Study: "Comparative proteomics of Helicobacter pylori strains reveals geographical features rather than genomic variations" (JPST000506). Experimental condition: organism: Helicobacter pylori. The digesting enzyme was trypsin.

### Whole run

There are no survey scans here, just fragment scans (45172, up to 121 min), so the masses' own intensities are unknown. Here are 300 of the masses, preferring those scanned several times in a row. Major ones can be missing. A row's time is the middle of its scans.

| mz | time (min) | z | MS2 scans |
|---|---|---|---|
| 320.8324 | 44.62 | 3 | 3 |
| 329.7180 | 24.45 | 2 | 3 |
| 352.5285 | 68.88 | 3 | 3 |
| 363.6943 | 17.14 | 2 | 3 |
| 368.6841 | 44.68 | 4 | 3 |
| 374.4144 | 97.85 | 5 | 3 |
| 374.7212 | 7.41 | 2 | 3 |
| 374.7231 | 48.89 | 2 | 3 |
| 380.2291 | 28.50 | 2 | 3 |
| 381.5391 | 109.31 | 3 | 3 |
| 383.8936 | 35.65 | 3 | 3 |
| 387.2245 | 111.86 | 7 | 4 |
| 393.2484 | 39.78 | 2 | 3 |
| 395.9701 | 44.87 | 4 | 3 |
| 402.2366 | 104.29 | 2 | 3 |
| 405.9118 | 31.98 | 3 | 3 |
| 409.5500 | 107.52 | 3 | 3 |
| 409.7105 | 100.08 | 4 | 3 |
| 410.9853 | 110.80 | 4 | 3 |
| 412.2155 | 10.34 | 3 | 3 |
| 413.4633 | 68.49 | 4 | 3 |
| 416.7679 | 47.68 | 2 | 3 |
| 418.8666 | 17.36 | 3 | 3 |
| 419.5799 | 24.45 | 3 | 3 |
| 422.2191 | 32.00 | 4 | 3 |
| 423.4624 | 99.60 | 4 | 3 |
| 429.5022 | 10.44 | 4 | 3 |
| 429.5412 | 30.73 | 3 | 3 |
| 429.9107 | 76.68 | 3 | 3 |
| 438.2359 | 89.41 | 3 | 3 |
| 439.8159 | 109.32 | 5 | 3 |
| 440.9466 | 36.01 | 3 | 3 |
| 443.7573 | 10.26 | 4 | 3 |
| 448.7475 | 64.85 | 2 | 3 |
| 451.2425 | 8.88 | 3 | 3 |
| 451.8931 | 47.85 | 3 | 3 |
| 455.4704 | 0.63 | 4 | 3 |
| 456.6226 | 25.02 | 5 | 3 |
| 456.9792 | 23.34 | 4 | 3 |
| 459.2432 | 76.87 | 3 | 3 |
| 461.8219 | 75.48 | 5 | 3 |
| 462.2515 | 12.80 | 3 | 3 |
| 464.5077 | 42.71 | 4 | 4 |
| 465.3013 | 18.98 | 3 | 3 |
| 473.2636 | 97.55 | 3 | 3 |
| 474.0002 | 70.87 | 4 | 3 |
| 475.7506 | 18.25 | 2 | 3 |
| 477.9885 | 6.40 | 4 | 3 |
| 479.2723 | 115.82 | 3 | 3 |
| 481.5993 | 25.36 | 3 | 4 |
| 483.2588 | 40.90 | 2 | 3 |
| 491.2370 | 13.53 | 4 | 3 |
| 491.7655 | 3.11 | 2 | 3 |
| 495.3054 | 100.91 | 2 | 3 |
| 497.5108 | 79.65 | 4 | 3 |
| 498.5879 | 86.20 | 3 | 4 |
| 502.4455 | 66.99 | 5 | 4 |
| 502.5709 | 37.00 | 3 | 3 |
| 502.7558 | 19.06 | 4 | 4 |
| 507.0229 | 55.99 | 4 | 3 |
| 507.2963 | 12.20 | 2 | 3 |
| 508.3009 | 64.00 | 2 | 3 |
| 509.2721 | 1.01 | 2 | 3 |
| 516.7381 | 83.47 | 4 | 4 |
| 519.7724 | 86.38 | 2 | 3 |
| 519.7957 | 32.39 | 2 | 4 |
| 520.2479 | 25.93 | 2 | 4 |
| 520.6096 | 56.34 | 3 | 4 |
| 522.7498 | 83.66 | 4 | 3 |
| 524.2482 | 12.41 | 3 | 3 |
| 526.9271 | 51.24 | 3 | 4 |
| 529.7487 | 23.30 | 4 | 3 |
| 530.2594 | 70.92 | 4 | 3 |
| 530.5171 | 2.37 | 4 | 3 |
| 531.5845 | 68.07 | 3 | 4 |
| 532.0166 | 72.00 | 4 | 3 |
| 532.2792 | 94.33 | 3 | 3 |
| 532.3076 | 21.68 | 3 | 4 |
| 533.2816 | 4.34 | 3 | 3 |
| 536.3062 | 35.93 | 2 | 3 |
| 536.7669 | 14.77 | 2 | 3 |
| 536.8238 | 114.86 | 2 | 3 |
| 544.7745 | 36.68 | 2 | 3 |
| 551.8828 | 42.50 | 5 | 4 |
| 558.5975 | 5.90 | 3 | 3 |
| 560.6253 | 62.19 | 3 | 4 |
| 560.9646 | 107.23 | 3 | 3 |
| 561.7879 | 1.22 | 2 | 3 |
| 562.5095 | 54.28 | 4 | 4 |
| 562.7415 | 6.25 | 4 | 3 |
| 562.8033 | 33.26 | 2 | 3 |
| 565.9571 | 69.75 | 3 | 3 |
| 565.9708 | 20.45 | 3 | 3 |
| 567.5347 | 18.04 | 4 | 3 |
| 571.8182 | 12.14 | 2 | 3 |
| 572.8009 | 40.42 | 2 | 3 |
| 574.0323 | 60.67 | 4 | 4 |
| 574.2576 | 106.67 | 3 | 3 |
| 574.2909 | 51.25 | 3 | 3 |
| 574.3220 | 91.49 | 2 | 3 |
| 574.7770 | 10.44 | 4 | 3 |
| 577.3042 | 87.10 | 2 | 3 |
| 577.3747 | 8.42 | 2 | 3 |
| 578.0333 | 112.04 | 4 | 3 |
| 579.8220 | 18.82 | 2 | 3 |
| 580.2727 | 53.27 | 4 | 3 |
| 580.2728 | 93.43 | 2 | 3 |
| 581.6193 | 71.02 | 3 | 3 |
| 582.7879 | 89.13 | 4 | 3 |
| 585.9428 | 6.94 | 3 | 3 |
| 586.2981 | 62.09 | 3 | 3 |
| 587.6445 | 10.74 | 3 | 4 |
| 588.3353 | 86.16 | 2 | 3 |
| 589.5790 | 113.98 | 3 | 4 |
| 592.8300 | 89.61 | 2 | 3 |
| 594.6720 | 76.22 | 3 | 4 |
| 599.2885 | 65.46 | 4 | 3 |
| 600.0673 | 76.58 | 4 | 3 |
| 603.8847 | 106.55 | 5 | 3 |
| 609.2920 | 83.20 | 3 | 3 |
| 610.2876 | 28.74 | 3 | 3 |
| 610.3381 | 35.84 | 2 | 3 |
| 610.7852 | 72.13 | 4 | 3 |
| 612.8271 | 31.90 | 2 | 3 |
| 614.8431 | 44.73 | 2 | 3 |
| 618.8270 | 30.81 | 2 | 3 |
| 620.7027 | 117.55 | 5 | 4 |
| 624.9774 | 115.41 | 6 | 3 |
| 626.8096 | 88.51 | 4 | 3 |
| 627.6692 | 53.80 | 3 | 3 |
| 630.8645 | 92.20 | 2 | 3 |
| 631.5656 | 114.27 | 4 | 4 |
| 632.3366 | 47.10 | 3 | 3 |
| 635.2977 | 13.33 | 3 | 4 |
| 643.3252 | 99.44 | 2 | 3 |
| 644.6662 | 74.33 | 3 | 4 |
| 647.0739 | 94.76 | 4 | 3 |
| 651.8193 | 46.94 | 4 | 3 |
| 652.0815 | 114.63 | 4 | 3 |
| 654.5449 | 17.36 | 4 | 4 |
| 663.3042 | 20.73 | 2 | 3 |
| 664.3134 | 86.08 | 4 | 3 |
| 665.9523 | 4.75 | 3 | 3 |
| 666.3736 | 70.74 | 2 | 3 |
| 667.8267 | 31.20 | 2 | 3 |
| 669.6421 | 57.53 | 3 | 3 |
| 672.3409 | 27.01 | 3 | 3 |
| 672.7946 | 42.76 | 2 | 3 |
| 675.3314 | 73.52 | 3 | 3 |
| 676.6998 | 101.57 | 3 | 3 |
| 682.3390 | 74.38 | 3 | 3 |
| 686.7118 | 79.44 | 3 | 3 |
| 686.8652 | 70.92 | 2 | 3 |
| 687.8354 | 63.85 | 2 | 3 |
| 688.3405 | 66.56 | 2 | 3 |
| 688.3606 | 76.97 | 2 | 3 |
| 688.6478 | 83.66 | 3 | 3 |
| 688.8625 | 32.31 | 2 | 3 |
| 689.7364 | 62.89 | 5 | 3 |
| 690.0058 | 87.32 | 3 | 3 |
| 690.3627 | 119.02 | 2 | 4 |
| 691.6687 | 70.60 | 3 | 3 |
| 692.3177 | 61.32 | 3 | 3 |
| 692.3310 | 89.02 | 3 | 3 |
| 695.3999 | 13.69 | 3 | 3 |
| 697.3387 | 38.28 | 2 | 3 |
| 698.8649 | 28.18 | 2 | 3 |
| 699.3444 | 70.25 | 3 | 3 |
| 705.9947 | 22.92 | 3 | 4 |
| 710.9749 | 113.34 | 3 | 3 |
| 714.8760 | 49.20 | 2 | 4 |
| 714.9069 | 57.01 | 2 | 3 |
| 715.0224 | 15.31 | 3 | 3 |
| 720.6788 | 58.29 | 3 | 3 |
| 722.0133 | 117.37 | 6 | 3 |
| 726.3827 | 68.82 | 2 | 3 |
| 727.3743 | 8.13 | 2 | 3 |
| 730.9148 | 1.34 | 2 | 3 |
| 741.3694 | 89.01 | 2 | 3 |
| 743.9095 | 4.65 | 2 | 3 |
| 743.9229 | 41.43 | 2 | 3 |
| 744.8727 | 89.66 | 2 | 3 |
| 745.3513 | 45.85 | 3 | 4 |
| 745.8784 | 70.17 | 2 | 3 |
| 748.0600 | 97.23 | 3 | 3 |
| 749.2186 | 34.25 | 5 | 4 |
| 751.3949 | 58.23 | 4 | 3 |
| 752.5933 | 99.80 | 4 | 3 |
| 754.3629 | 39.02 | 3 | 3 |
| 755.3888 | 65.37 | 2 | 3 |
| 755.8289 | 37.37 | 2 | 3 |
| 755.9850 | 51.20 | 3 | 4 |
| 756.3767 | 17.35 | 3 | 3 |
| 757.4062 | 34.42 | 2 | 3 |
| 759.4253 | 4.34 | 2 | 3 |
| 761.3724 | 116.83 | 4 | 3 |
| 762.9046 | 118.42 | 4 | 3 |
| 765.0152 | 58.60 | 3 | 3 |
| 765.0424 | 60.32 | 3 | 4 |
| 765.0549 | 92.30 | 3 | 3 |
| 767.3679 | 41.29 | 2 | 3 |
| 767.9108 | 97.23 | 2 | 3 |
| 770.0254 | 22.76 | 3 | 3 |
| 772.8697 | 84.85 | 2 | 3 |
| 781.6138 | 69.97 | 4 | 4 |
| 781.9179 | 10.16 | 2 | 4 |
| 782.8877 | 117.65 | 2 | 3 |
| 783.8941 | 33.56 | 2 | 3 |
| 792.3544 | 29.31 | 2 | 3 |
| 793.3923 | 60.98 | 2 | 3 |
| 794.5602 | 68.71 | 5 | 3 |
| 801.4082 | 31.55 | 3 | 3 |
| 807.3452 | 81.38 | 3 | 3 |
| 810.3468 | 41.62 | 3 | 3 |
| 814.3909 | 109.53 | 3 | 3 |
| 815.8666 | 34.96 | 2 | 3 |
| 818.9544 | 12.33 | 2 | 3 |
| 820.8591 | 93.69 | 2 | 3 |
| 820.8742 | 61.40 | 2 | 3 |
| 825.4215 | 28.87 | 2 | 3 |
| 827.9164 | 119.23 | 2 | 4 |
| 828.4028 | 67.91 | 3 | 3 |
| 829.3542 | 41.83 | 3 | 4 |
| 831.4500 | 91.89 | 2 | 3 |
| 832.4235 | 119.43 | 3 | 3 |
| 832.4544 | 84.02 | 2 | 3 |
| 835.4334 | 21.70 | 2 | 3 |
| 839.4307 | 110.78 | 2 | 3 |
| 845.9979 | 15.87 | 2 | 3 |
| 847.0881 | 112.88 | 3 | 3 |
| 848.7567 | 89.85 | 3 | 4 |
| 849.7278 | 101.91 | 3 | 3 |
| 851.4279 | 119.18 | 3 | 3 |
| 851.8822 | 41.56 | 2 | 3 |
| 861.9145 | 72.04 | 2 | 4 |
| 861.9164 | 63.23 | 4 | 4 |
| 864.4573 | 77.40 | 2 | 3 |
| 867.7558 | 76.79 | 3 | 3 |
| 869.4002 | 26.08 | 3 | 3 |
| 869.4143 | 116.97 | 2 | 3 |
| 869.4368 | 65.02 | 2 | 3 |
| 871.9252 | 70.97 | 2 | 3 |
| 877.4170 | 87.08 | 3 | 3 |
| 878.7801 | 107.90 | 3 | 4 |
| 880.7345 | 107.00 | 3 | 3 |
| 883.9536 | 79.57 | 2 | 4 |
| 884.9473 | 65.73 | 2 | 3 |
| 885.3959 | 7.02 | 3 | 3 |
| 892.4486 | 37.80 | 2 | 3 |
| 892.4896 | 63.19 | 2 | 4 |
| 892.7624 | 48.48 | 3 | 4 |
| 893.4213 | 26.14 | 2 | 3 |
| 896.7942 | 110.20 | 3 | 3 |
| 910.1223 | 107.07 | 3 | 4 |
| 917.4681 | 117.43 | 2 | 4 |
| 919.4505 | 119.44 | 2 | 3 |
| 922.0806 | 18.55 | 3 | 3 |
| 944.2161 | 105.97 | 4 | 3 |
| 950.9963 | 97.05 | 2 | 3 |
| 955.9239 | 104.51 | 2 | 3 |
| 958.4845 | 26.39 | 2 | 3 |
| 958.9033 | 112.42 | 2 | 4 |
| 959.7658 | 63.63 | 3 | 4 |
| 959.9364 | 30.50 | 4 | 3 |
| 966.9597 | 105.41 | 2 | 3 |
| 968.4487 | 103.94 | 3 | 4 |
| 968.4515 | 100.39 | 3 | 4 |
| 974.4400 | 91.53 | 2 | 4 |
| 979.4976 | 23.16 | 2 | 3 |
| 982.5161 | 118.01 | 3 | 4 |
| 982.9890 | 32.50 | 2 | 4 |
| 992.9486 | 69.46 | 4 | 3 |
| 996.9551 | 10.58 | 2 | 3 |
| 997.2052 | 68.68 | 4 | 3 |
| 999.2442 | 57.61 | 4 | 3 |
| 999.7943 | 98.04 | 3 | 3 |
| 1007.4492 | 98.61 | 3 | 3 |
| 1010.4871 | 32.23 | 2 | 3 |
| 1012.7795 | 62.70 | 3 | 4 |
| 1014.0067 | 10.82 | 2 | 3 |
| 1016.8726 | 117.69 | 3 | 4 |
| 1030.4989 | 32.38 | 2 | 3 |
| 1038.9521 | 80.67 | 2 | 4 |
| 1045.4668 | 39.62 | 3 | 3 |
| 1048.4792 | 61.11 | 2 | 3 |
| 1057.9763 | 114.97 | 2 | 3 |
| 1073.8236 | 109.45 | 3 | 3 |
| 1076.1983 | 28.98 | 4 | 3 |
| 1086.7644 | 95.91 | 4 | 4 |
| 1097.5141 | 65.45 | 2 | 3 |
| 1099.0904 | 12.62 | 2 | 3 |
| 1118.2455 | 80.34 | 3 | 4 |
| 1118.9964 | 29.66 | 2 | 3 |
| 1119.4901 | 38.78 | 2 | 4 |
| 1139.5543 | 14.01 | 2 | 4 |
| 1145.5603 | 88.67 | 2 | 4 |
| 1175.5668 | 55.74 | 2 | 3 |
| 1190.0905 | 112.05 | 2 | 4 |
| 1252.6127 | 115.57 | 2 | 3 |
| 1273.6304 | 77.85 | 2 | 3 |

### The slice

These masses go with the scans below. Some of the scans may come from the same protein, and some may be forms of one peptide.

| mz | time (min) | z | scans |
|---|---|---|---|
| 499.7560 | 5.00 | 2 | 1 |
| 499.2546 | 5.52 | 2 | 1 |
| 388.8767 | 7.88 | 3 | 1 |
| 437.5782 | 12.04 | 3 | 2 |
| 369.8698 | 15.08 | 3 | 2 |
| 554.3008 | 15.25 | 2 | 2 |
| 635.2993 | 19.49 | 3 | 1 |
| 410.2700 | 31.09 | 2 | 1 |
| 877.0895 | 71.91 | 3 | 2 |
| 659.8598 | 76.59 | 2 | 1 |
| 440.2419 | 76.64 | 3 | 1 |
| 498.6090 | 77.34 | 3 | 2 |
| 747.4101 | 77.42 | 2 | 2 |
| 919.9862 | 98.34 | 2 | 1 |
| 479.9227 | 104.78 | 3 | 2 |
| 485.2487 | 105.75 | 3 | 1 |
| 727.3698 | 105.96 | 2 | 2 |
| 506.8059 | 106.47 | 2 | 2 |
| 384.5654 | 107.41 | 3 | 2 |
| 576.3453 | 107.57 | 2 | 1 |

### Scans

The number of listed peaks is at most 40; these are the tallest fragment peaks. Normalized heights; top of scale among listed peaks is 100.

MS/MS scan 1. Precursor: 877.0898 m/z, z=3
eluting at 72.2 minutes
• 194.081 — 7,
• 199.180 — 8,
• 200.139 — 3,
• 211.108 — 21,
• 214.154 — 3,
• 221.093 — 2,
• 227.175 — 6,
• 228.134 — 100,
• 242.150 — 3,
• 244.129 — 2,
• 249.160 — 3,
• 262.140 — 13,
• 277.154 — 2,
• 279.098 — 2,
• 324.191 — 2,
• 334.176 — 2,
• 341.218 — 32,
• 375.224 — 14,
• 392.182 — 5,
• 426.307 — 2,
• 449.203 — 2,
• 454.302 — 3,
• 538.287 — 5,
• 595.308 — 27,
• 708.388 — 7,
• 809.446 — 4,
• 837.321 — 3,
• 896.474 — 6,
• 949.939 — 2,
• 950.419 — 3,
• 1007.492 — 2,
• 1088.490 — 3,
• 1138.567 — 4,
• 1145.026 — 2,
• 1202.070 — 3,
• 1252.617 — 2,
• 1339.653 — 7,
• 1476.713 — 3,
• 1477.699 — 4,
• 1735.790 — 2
Rank 1: VQIIYDYGSNHSNNQSTIGYLDK (confident, 99%)
Protein: phospholipase D (F7218_01090, A0A7K1NYJ6)
Fragment matches:
199.180,II-CO internal
200.139,a2
211.108,b2-NH3
214.154,QI-CO internal
221.093,YG internal
227.175,II internal
228.134,b2
242.150,QI internal
244.129,y2-H2O
249.160,IY-CO internal
262.140,y2
277.154,IY internal
279.098,YD internal
324.191,b3-NH3
334.176,IGY internal
341.218,b3
375.224,y3
392.182,IYD internal
426.307,a4
449.203,GYLD internal
454.302,b4
538.287,y4
595.308,y5
708.388,y6
809.446,y7
896.474,y8
1088.490,y19++
1138.567,y10
1145.026,y20++
1252.617,y11
1339.653,y12
1476.713,y13

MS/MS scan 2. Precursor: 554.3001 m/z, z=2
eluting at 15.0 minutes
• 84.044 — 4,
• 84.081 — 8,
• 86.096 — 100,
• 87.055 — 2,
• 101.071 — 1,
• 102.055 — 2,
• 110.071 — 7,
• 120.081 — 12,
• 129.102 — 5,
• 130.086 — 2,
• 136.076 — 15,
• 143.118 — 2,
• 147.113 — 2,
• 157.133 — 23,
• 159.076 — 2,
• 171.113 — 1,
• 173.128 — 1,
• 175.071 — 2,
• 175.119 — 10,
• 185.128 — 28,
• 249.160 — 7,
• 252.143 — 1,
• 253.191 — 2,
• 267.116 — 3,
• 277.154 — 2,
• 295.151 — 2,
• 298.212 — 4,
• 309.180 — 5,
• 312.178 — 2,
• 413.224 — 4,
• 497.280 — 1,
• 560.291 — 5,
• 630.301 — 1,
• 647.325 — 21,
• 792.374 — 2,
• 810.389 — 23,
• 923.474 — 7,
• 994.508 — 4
Rank 1: IAIYSFTHR (confident, 99%)
Protein: phospholipase D (F7218_01090, A0A7K1NYJ6)
Fragment matches:
86.096,imm. L/I
110.071,imm. H
120.081,imm. F
136.076,imm. Y
157.133,a2
175.119,y1
185.128,b2
249.160,IY-CO internal
277.154,IY internal
295.151,y2-NH3
298.212,b3
312.178,y2
413.224,y3
560.291,y4
630.301,y5-NH3
647.325,y5
792.374,y6-H2O
810.389,y6
923.474,y7
994.508,y8

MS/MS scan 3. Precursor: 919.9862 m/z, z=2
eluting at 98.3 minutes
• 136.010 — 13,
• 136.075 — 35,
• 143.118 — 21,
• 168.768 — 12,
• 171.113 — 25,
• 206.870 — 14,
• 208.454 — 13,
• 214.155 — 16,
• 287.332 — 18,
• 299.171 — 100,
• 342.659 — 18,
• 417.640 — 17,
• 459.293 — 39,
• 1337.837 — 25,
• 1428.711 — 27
Rank 1: AVQLYGYSQQEIAQLK (tentative, 60%)
Protein: Multifunctional fusion protein (trpCF, A0ABD7CDB3), if the peptide is right
Fragment matches:
136.075,imm. Y
143.118,a2
171.113,b2
299.171,b3
459.293,y4

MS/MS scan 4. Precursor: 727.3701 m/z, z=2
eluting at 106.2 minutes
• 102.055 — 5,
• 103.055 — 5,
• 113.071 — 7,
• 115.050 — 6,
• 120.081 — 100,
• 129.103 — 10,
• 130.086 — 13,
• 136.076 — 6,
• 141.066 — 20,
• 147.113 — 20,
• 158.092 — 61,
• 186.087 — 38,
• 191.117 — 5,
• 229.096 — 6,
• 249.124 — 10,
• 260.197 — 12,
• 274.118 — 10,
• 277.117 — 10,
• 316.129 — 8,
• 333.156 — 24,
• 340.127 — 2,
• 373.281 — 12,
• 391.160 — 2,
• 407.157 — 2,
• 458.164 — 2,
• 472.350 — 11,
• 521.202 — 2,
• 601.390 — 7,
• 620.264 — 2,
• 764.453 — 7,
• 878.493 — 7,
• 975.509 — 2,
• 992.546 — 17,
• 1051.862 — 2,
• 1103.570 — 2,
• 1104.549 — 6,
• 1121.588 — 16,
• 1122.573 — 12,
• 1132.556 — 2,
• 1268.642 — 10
Rank 1: NAFENNYEVLLK (confident, 99%)
Protein: phospholipase D (F7218_01090, A0A7K1NYJ6)
Fragment matches:
102.055,imm. E
120.081,imm. F
129.103,y1-H2O
130.086,y1-NH3
136.076,imm. Y
147.113,y1
158.092,a2
186.087,b2
229.096,NN internal
249.124,FE-CO internal
260.197,y2
277.117,FE internal
316.129,b3-NH3
333.156,b3
373.281,y3
391.160,FEN internal
407.157,NYE internal
472.350,y4
521.202,ENNY internal
601.390,y5
764.453,y6
878.493,y7
975.509,y8-NH3
992.546,y8
1103.570,y9-H2O
1104.549,y9-NH3
1121.588,y9
1268.642,y10

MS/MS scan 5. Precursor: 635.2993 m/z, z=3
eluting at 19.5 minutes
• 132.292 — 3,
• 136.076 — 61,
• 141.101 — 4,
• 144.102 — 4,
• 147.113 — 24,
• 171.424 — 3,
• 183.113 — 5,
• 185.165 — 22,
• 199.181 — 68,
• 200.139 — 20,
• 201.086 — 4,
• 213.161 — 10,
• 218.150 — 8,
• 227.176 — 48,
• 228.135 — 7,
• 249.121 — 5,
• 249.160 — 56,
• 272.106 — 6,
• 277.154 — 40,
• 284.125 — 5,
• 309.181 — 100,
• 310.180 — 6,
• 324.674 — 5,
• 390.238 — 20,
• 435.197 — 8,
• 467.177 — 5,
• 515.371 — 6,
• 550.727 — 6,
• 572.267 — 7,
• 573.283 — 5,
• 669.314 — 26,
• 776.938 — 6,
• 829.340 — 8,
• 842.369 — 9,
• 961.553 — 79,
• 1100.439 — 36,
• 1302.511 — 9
Rank 1: no peptide assigned

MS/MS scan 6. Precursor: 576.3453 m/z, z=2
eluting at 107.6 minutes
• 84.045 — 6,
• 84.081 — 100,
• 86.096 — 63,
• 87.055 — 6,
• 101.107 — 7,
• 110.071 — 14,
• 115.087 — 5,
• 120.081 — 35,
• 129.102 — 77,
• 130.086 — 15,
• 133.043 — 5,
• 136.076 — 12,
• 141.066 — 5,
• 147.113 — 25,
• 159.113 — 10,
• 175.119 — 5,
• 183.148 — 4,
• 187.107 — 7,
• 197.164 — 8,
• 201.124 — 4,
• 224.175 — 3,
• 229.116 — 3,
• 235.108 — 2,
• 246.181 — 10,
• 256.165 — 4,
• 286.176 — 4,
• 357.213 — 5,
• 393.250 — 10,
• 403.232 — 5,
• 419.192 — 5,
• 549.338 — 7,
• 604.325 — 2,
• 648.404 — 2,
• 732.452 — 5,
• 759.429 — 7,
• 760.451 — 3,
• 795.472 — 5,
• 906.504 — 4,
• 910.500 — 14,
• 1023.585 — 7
Rank 1: KLDFVGVFVK (confident, 99%)
Protein: Multifunctional fusion protein (trpCF, A0ABD7CDB3)
Fragment matches:
84.081,imm. K-NH3
86.096,imm. L/I
101.107,a1
120.081,imm. F
129.102,y1-H2O
130.086,y1-NH3
147.113,y1
201.124,LD-CO internal
224.175,b2-H2O
229.116,LD internal
246.181,y2
256.165,VGV internal
357.213,b3
393.250,y3
403.232,FVGV internal
419.192,DFVG internal
549.338,y5
648.404,y6
759.429,b7
795.472,y7
906.504,b8
910.500,y8
1023.585,y9

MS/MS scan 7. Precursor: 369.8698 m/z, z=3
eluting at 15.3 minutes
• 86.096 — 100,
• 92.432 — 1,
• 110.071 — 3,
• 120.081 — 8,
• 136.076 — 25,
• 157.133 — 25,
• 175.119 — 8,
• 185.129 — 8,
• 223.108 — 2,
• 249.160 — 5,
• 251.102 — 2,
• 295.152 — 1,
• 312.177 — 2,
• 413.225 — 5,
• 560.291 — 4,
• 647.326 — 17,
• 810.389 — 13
Same neutral mass as scan 2, in a different charge state and at about the same time. The peaks in common include scan 2's b2, y1, y2, y3, y4, y5 and y6.
Rank 1: IAIYSFTHR (confident, 99%)
Protein: phospholipase D (F7218_01090, A0A7K1NYJ6)
Fragment matches:
86.096,imm. L/I
110.071,imm. H
120.081,imm. F
136.076,imm. Y
157.133,a2
175.119,y1
185.129,b2
223.108,YS-CO internal
251.102,YS internal
295.152,y2-NH3
312.177,y2
413.225,y3
560.291,y4
647.326,y5
810.389,y6

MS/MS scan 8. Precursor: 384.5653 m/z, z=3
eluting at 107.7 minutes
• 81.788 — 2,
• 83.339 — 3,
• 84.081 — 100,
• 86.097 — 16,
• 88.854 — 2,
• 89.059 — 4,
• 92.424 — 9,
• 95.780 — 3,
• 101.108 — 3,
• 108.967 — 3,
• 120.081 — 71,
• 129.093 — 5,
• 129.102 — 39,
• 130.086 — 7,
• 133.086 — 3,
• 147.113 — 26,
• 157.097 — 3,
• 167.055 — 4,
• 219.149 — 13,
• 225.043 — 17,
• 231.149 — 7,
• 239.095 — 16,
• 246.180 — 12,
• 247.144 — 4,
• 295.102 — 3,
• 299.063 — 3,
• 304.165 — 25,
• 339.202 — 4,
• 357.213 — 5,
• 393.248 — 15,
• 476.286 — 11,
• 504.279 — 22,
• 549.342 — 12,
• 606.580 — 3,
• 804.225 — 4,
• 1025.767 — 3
The same neutral mass as scan 6, at another charge and at about the same time. Recurring here: scan 6's b3, y1, y2, y3 and y5.
Rank 1: KLDFVGVFVK (confident, 99%)
Protein: Multifunctional fusion protein (trpCF, A0ABD7CDB3)
Fragment matches:
84.081,imm. K-NH3
86.097,imm. L/I
101.108,a1
120.081,imm. F
129.102,y1-H2O
130.086,y1-NH3
147.113,y1
246.180,y2
304.165,FVG internal
339.202,b3-H2O
357.213,b3
393.248,y3
476.286,a4
504.279,b4
549.342,y5

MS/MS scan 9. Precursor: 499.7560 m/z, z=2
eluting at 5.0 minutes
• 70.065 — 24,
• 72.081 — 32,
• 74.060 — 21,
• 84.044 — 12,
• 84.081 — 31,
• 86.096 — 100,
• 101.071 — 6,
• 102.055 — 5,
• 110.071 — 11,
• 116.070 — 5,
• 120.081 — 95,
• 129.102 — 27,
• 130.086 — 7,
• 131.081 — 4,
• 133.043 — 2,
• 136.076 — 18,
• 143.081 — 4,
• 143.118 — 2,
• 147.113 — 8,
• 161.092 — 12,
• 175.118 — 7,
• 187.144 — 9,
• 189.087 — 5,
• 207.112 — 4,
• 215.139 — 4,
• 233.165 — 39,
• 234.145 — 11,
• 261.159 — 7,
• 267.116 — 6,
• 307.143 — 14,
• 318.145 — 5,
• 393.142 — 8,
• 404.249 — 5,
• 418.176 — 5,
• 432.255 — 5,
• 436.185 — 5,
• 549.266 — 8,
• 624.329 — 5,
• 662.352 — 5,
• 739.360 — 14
Rank 1: TSFILEC(cam)K at M+1 (confident, 98%)
Protein: Multifunctional fusion protein (trpCF, A0ABD7CDB3)
Fragment matches:
74.060,a1
84.044,imm. E-H2O
84.081,imm. K-NH3
86.096,imm. L/I
102.055,imm. E
120.081,imm. F
129.102,y1-H2O
130.086,y1-NH3
133.043,imm. C(cam)
147.113,y1
161.092,a2
189.087,b2
233.165,FI-CO internal
261.159,FI internal
307.143,y2
318.145,b3-H2O
418.176,y3-H2O
436.185,y3
549.266,y4
662.352,y5

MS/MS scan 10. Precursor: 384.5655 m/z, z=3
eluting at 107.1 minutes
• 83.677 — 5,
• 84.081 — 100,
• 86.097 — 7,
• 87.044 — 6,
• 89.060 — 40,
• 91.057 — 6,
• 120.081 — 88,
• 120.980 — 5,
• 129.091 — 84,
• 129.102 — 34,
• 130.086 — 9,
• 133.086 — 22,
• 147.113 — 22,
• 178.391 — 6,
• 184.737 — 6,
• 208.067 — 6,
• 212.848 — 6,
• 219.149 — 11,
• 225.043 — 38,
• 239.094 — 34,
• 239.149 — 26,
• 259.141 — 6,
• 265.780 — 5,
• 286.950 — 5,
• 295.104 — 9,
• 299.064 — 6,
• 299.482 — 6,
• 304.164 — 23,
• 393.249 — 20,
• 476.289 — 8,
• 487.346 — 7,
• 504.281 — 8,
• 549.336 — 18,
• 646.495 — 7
Same precursor as scan 8. Shared peaks include scan 8's b4, y1, y3 and y5.
Rank 1: KLDFVGVFVK (fairly confident, 90%)
Protein: Multifunctional fusion protein (trpCF, A0ABD7CDB3)
Fragment matches:
84.081,imm. K-NH3
86.097,imm. L/I
120.081,imm. F
129.102,y1-H2O
130.086,y1-NH3
147.113,y1
304.164,FVG internal
393.249,y3
476.289,a4
504.281,b4
549.336,y5

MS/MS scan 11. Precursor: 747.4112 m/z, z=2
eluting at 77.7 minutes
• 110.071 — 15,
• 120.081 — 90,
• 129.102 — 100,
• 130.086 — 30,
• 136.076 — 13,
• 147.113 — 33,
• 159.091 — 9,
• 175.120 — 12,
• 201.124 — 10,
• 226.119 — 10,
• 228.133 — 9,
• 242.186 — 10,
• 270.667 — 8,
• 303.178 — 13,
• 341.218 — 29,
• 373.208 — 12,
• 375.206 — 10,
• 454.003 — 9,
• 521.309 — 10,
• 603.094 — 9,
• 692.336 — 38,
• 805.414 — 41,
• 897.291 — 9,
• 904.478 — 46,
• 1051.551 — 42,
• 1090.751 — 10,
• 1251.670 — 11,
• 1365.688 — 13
Rank 1: KNSLFVLPYEQR (confident, 99%)
Protein: phospholipase D (F7218_01090, A0A7K1NYJ6)
Fragment matches:
120.081,imm. F
136.076,imm. Y
175.120,y1
201.124,SL internal
226.119,b2-NH3
303.178,y2
692.336,y5
805.414,y6
904.478,y7
1051.551,y8
1251.670,y10

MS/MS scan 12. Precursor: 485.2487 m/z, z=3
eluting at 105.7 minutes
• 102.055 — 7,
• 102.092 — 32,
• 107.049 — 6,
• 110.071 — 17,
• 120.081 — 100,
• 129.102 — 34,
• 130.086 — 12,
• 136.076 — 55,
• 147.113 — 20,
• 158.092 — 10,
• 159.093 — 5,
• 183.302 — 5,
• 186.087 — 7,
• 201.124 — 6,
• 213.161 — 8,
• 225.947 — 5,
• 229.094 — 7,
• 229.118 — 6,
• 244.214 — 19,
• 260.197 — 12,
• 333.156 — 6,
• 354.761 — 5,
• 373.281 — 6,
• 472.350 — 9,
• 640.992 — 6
Same neutral mass as scan 4, at another charge and at about the same time. Shared peaks include that scan's b2, b3, y1, y2, y3 and y4.
Rank 1: NAFENNYEVLLK (confident, 99%)
Protein: phospholipase D (F7218_01090, A0A7K1NYJ6)
Fragment matches:
102.055,imm. E
120.081,imm. F
129.102,y1-H2O
130.086,y1-NH3
136.076,imm. Y
147.113,y1
158.092,a2
186.087,b2
201.124,EV-CO internal
213.161,VL internal
229.094,NN internal
229.118,EV internal
260.197,y2
333.156,b3
373.281,y3
472.350,y4

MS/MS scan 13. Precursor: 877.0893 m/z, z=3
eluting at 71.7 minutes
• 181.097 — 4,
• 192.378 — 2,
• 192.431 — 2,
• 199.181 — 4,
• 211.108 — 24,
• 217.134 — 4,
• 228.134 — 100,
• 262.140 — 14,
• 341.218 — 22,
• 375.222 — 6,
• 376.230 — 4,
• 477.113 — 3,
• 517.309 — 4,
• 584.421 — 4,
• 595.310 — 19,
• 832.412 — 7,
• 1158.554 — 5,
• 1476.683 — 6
Same precursor as scan 1. Recurring here: that scan's b2, b3, y2, y3 and y5.
Rank 1: VQIIYDYGSNHSNNQSTIGYLDK (fairly confident, 90%)
Protein: phospholipase D (F7218_01090, A0A7K1NYJ6)
Fragment matches:
211.108,b2-NH3
228.134,b2
262.140,y2
341.218,b3
375.222,y3
595.310,y5

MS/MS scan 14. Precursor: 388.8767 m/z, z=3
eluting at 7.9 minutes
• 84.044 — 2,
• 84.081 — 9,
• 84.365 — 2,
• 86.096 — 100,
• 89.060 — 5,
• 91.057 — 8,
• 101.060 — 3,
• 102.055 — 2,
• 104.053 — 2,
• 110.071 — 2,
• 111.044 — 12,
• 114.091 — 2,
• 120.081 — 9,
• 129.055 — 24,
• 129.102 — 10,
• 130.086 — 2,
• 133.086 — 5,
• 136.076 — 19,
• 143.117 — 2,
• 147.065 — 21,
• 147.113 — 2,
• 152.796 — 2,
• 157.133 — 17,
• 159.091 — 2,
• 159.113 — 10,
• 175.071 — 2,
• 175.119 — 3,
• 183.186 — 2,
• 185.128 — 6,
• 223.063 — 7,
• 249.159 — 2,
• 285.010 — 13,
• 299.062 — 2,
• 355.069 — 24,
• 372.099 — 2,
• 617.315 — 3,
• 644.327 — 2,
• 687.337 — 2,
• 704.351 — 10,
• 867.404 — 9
Compared with scan 7, this peptide measures about 57.02 Da heavier. The peaks in common include that scan's b2 and y1. Moved by the same mass: that scan's y4 to 617.315, y5 to 704.351, y6 to 867.404.
Rank 1: IAIYSFTH(cam)R (leaning, 70%)
Protein: phospholipase D (F7218_01090, A0A7K1NYJ6), if the peptide is right
Fragment matches:
86.096,imm. L/I
110.071,imm. H
120.081,imm. F
136.076,imm. Y
157.133,a2
175.119,y1
185.128,b2
617.315,y4
704.351,y5
867.404,y6

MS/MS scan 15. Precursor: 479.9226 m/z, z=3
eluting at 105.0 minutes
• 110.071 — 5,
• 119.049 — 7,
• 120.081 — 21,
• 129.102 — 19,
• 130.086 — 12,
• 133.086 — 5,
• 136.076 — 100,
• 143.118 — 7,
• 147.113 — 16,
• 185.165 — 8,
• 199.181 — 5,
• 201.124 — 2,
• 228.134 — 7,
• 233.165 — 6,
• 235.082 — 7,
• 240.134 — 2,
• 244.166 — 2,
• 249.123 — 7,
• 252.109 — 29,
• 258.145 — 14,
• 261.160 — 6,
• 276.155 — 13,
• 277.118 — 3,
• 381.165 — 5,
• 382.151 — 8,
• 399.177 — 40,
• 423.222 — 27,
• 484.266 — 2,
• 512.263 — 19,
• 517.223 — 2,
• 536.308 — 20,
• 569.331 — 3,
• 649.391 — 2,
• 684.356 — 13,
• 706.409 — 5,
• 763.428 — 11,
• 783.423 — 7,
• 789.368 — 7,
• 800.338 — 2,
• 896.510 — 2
Rank 1: NHFIYGGLIFEK (confident, 99%)
Protein: Multifunctional fusion protein (trpCF, A0ABD7CDB3)
Fragment matches:
110.071,imm. H
120.081,imm. F
129.102,y1-H2O
130.086,y1-NH3
136.076,imm. Y
147.113,y1
228.134,GGL internal
233.165,FI-CO internal
235.082,b2-NH3
249.123,FE-CO internal
252.109,b2
258.145,y2-H2O
261.160,FI internal
276.155,y2
277.118,FE internal
381.165,b3-H2O
382.151,b3-NH3
399.177,b3
423.222,y3
484.266,a4
512.263,b4
536.308,y4
649.391,y5
706.409,y6
763.428,y7
789.368,b7

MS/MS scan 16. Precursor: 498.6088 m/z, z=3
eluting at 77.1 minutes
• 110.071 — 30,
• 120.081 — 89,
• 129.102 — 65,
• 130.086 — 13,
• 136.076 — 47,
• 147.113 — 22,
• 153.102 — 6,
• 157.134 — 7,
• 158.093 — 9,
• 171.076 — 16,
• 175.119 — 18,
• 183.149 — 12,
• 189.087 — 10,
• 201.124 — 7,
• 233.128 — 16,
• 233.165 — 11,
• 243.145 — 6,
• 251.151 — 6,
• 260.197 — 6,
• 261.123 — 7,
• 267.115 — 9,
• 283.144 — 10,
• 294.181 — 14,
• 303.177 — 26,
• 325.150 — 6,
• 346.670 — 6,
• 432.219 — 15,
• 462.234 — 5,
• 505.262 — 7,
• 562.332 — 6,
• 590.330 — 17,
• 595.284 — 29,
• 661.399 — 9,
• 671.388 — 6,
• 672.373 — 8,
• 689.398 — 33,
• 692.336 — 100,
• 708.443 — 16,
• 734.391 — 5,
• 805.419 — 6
Same neutral mass as scan 11, in a different charge state. The peaks in common include that scan's y1, y2, y5 and y6.
Rank 1: KNSLFVLPYEQR (confident, 99%)
Protein: phospholipase D (F7218_01090, A0A7K1NYJ6)
Fragment matches:
120.081,imm. F
136.076,imm. Y
158.093,y1-NH3
175.119,y1
201.124,SL internal
233.128,PY-CO internal
243.145,b2
261.123,PY internal
303.177,y2
346.670,y5++
432.219,y3
462.234,NSLF internal
562.332,a5
590.330,b5
595.284,y4
661.399,a6
671.388,b6-H2O
672.373,b6-NH3
689.398,b6
692.336,y5
805.419,y6

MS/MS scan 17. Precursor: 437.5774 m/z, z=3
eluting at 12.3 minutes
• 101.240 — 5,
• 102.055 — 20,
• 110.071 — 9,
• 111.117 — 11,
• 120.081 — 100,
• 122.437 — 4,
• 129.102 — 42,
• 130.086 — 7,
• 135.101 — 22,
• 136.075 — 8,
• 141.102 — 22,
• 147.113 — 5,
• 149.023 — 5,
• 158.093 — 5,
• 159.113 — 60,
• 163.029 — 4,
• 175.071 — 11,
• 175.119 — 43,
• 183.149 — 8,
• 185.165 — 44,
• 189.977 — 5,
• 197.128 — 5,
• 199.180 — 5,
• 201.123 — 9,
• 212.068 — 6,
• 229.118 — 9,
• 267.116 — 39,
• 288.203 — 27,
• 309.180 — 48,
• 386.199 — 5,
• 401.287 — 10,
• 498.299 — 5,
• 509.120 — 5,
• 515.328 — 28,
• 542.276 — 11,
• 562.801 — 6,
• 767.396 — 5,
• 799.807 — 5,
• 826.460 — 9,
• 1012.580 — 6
Rank 1: unknown

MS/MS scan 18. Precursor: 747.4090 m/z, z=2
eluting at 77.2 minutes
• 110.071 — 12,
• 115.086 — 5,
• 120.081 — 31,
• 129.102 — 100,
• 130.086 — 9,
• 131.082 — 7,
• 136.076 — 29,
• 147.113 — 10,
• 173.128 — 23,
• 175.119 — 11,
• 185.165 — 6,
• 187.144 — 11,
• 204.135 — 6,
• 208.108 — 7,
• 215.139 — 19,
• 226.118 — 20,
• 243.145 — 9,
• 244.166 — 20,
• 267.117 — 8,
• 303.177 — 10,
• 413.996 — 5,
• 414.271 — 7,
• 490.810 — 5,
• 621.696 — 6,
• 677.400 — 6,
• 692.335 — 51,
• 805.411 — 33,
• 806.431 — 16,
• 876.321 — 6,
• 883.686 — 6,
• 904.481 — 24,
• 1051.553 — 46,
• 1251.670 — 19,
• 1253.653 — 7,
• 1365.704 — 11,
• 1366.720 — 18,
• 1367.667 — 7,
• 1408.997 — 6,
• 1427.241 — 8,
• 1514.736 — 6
Same neutral mass as scan 16, in a different charge state and at about the same time. Recurring here: scan 16's b2, y1, y2, y5 and y6.
Rank 1: KNSLFVLPYEQR (confident, 99%)
Protein: phospholipase D (F7218_01090, A0A7K1NYJ6)
Fragment matches:
120.081,imm. F
136.076,imm. Y
175.119,y1
226.118,b2-NH3
243.145,b2
303.177,y2
692.335,y5
805.411,y6
904.481,y7
1051.553,y8
1251.670,y10
1365.704,y11

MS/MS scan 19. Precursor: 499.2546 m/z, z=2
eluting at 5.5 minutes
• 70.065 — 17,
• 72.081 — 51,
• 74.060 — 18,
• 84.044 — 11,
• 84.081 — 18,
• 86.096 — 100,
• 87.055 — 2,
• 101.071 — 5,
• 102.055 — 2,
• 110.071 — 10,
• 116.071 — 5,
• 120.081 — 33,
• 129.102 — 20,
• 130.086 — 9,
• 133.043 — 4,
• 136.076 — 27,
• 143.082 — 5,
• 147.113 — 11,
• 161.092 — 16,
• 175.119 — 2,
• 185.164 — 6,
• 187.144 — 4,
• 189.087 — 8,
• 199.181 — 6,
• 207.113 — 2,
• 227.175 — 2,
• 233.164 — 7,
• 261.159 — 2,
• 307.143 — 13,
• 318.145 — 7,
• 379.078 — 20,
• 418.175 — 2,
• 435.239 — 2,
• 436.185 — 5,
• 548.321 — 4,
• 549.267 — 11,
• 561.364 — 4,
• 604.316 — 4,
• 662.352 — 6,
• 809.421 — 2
Rank 1: TSFILEC(cam)K (confident, 99%)
Protein: Multifunctional fusion protein (trpCF, A0ABD7CDB3)
Fragment matches:
74.060,a1
84.044,imm. E-H2O
84.081,imm. K-NH3
86.096,imm. L/I
102.055,imm. E
120.081,imm. F
129.102,y1-H2O
130.086,y1-NH3
133.043,imm. C(cam)
147.113,y1
161.092,a2
189.087,b2
199.181,IL-CO internal
227.175,IL internal
233.164,FI-CO internal
261.159,FI internal
307.143,y2
318.145,b3-H2O
418.175,y3-H2O
436.185,y3
549.267,y4
662.352,y5
809.421,y6

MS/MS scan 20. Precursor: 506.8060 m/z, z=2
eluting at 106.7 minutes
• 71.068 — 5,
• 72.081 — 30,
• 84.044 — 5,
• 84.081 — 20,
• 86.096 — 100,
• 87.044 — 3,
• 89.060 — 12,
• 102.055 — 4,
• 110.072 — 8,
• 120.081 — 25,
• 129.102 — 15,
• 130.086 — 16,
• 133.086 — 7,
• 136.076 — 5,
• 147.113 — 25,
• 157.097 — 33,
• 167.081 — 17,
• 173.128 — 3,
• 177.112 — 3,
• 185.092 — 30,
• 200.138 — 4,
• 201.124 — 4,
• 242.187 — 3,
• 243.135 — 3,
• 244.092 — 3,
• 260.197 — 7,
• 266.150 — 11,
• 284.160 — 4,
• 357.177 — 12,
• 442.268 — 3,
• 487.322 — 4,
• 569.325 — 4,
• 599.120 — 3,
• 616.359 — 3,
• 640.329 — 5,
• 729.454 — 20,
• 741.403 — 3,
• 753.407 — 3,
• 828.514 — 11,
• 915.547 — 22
Rank 1: PSVLENILK (confident, 99%)
Protein: Multifunctional fusion protein (trpCF, A0ABD7CDB3)
Fragment matches:
72.081,imm. V
84.044,imm. E-H2O
84.081,imm. K-NH3
86.096,imm. L/I
102.055,imm. E
129.102,y1-H2O
130.086,y1-NH3
147.113,y1
157.097,a2
167.081,b2-H2O
185.092,b2
242.187,y2-H2O
243.135,LE internal
244.092,EN internal
260.197,y2
266.150,b3-H2O
284.160,b3
357.177,LEN internal
487.322,y4
616.359,y5
640.329,b6
729.454,y6
753.407,b7
828.514,y7
915.547,y8

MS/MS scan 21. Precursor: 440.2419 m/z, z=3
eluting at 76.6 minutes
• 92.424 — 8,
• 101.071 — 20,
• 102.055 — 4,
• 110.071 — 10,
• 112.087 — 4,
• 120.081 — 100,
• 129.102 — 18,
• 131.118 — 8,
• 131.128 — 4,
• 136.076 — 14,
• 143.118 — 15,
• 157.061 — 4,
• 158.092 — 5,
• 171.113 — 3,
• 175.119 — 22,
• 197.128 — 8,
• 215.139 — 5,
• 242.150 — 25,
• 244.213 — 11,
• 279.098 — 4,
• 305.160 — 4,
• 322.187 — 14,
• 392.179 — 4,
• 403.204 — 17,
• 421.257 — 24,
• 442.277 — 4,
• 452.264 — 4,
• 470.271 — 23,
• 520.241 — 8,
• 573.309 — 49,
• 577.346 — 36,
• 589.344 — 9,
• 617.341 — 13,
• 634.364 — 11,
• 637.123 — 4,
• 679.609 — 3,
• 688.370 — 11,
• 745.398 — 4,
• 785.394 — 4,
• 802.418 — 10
Rank 1: LQYDIIGINNR (confident, 99%)
Protein: Multifunctional fusion protein (trpCF, A0ABD7CDB3)
Fragment matches:
101.071,imm. Q
112.087,imm. R-NH3
136.076,imm. Y
158.092,y1-NH3
175.119,y1
242.150,b2
392.179,YDI internal
403.204,y3
520.241,b4
573.309,y5

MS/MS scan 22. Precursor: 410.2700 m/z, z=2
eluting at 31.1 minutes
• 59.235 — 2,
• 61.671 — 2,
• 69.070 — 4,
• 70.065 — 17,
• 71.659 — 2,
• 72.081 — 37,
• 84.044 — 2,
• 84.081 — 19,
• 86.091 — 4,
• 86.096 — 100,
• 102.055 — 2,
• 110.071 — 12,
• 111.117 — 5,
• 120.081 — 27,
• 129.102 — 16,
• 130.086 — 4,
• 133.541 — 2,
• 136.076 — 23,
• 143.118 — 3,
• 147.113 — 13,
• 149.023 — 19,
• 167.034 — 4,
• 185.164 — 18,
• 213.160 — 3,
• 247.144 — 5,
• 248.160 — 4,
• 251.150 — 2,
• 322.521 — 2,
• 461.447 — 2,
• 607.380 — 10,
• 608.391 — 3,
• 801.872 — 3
Rank 1: not identified

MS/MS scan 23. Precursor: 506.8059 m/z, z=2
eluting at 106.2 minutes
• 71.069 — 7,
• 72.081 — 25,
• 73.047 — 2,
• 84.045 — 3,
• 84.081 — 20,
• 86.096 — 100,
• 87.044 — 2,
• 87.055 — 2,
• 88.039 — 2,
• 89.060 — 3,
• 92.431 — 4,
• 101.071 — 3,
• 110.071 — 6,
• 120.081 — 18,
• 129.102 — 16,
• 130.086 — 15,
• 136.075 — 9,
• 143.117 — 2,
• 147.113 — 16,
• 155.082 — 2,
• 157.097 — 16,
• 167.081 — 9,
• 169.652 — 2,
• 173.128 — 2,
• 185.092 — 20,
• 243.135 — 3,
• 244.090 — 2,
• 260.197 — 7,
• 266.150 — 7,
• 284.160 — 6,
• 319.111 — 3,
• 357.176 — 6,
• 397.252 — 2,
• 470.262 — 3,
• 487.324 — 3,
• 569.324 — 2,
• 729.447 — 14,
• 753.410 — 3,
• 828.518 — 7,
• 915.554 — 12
Same precursor as scan 20. The peaks in common include scan 20's b3, b7, y1, y2, y4, y6, y7 and y8.
Rank 1: PSVLENILK (confident, 99%)
Protein: Multifunctional fusion protein (trpCF, A0ABD7CDB3)
Fragment matches:
72.081,imm. V
84.045,imm. E-H2O
84.081,imm. K-NH3
86.096,imm. L/I
87.055,imm. N
129.102,y1-H2O
130.086,y1-NH3
147.113,y1
157.097,a2
167.081,b2-H2O
185.092,b2
243.135,LE internal
244.090,EN internal
260.197,y2
266.150,b3-H2O
284.160,b3
357.176,LEN internal
470.262,LENI internal
487.324,y4
729.447,y6
753.410,b7
828.518,y7
915.554,y8

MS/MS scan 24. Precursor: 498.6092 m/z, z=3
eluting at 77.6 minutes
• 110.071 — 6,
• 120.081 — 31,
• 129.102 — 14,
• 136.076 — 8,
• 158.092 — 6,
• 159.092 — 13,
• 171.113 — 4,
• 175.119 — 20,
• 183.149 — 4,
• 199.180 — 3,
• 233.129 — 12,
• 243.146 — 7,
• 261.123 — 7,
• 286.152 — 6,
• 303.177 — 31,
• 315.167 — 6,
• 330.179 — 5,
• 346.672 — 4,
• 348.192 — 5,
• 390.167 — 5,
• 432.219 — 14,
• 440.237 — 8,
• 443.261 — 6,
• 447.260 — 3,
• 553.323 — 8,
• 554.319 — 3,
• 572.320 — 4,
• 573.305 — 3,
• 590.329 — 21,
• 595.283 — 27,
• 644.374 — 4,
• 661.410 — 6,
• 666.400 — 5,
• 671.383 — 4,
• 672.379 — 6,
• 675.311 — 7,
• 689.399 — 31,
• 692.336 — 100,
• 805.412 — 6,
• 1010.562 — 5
Same precursor as scan 16. Shared peaks include scan 16's b6, y1, y2, y3, y4, y5, y5++ and y6.
Rank 1: KNSLFVLPYEQR (confident, 99%)
Protein: phospholipase D (F7218_01090, A0A7K1NYJ6)
Fragment matches:
120.081,imm. F
136.076,imm. Y
158.092,y1-NH3
175.119,y1
233.129,PY-CO internal
243.146,b2
261.123,PY internal
286.152,y2-NH3
303.177,y2
315.167,NSL internal
330.179,b3
346.672,y5++
348.192,SLF internal
390.167,PYE internal
432.219,y3
443.261,b4
447.260,SLFV internal
572.320,b5-H2O
573.305,b5-NH3
590.329,b5
595.283,y4
671.383,b6-H2O
675.311,y5-NH3
689.399,b6
692.336,y5
805.412,y6

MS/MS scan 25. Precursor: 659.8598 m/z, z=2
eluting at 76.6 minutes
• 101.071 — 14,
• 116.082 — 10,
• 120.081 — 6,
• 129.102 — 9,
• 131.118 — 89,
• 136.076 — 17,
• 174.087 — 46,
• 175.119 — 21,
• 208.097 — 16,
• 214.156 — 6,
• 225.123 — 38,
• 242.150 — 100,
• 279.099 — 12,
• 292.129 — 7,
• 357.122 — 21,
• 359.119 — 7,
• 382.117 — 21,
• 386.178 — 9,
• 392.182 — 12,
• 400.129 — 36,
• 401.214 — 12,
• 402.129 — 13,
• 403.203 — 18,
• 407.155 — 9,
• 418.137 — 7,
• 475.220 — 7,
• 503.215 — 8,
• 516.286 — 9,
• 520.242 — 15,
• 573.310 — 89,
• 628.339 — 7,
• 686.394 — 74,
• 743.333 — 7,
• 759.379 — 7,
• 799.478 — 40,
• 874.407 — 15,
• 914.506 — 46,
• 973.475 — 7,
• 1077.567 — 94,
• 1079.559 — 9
The same neutral mass as scan 21, at another charge and at about the same time. The peaks in common include that scan's b2, b4, y1, y3 and y5.
Rank 1: LQYDIIGINNR (confident, 99%)
Protein: Multifunctional fusion protein (trpCF, A0ABD7CDB3)
Fragment matches:
101.071,imm. Q
136.076,imm. Y
175.119,y1
214.156,a2
225.123,b2-NH3
242.150,b2
279.099,YD internal
292.129,QY internal
386.178,y3-NH3
392.182,YDI internal
403.203,y3
407.155,QYD internal
503.215,b4-NH3
516.286,y4
520.242,b4
573.310,y5
686.394,y6
799.478,y7
914.506,y8
1077.567,y9

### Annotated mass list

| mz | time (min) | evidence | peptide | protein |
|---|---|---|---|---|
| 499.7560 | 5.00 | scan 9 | TSFILEC(cam)K at M+1 | trpCF |
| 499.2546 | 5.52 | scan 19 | TSFILEC(cam)K | trpCF |
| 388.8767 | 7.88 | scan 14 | IAIYSFTH(cam)R (uncertain) | phospholipase D (A0A7K1NYJ6), if the peptide is right |
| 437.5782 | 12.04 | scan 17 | unknown | - |
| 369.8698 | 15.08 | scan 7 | IAIYSFTHR | phospholipase D (A0A7K1NYJ6) |
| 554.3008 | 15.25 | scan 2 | IAIYSFTHR | phospholipase D (A0A7K1NYJ6) |
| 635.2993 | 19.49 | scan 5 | unknown | - |
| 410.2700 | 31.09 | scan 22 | unknown | - |
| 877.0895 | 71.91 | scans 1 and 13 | VQIIYDYGSNHSNNQSTIGYLDK | phospholipase D (A0A7K1NYJ6) |
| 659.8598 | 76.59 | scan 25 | LQYDIIGINNR | trpCF |
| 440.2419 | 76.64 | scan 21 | LQYDIIGINNR | trpCF |
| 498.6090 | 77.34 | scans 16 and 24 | KNSLFVLPYEQR | phospholipase D (A0A7K1NYJ6) |
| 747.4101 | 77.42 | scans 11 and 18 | KNSLFVLPYEQR | phospholipase D (A0A7K1NYJ6) |
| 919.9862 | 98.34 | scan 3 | AVQLYGYSQQEIAQLK (uncertain) | trpCF, if the peptide is right |
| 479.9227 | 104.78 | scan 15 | NHFIYGGLIFEK | trpCF |
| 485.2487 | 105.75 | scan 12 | NAFENNYEVLLK | phospholipase D (A0A7K1NYJ6) |
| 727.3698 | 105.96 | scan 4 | NAFENNYEVLLK | phospholipase D (A0A7K1NYJ6) |
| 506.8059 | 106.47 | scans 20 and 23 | PSVLENILK | trpCF |
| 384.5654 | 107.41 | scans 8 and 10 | KLDFVGVFVK | trpCF |
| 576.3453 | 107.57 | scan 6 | KLDFVGVFVK | trpCF |

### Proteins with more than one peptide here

- Scans 1, 2, 4, 7, 11, 12, 13, 16, 18 and 24: 4 peptides of phospholipase D (F7218_01090, A0A7K1NYJ6). These scans cover residues 24-35, 54-62, 78-100 and 145-156 of its 180 residues. Scan 14 may belong here too.
- Scans 6, 8, 9, 10, 15, 19, 20, 21, 23 and 25: 5 peptides of Multifunctional fusion protein (trpCF, A0ABD7CDB3). These scans cover residues 2-10, 45-52, 173-183, 271-282 and 302-311 of its 452 residues. Scan 3 may belong here too.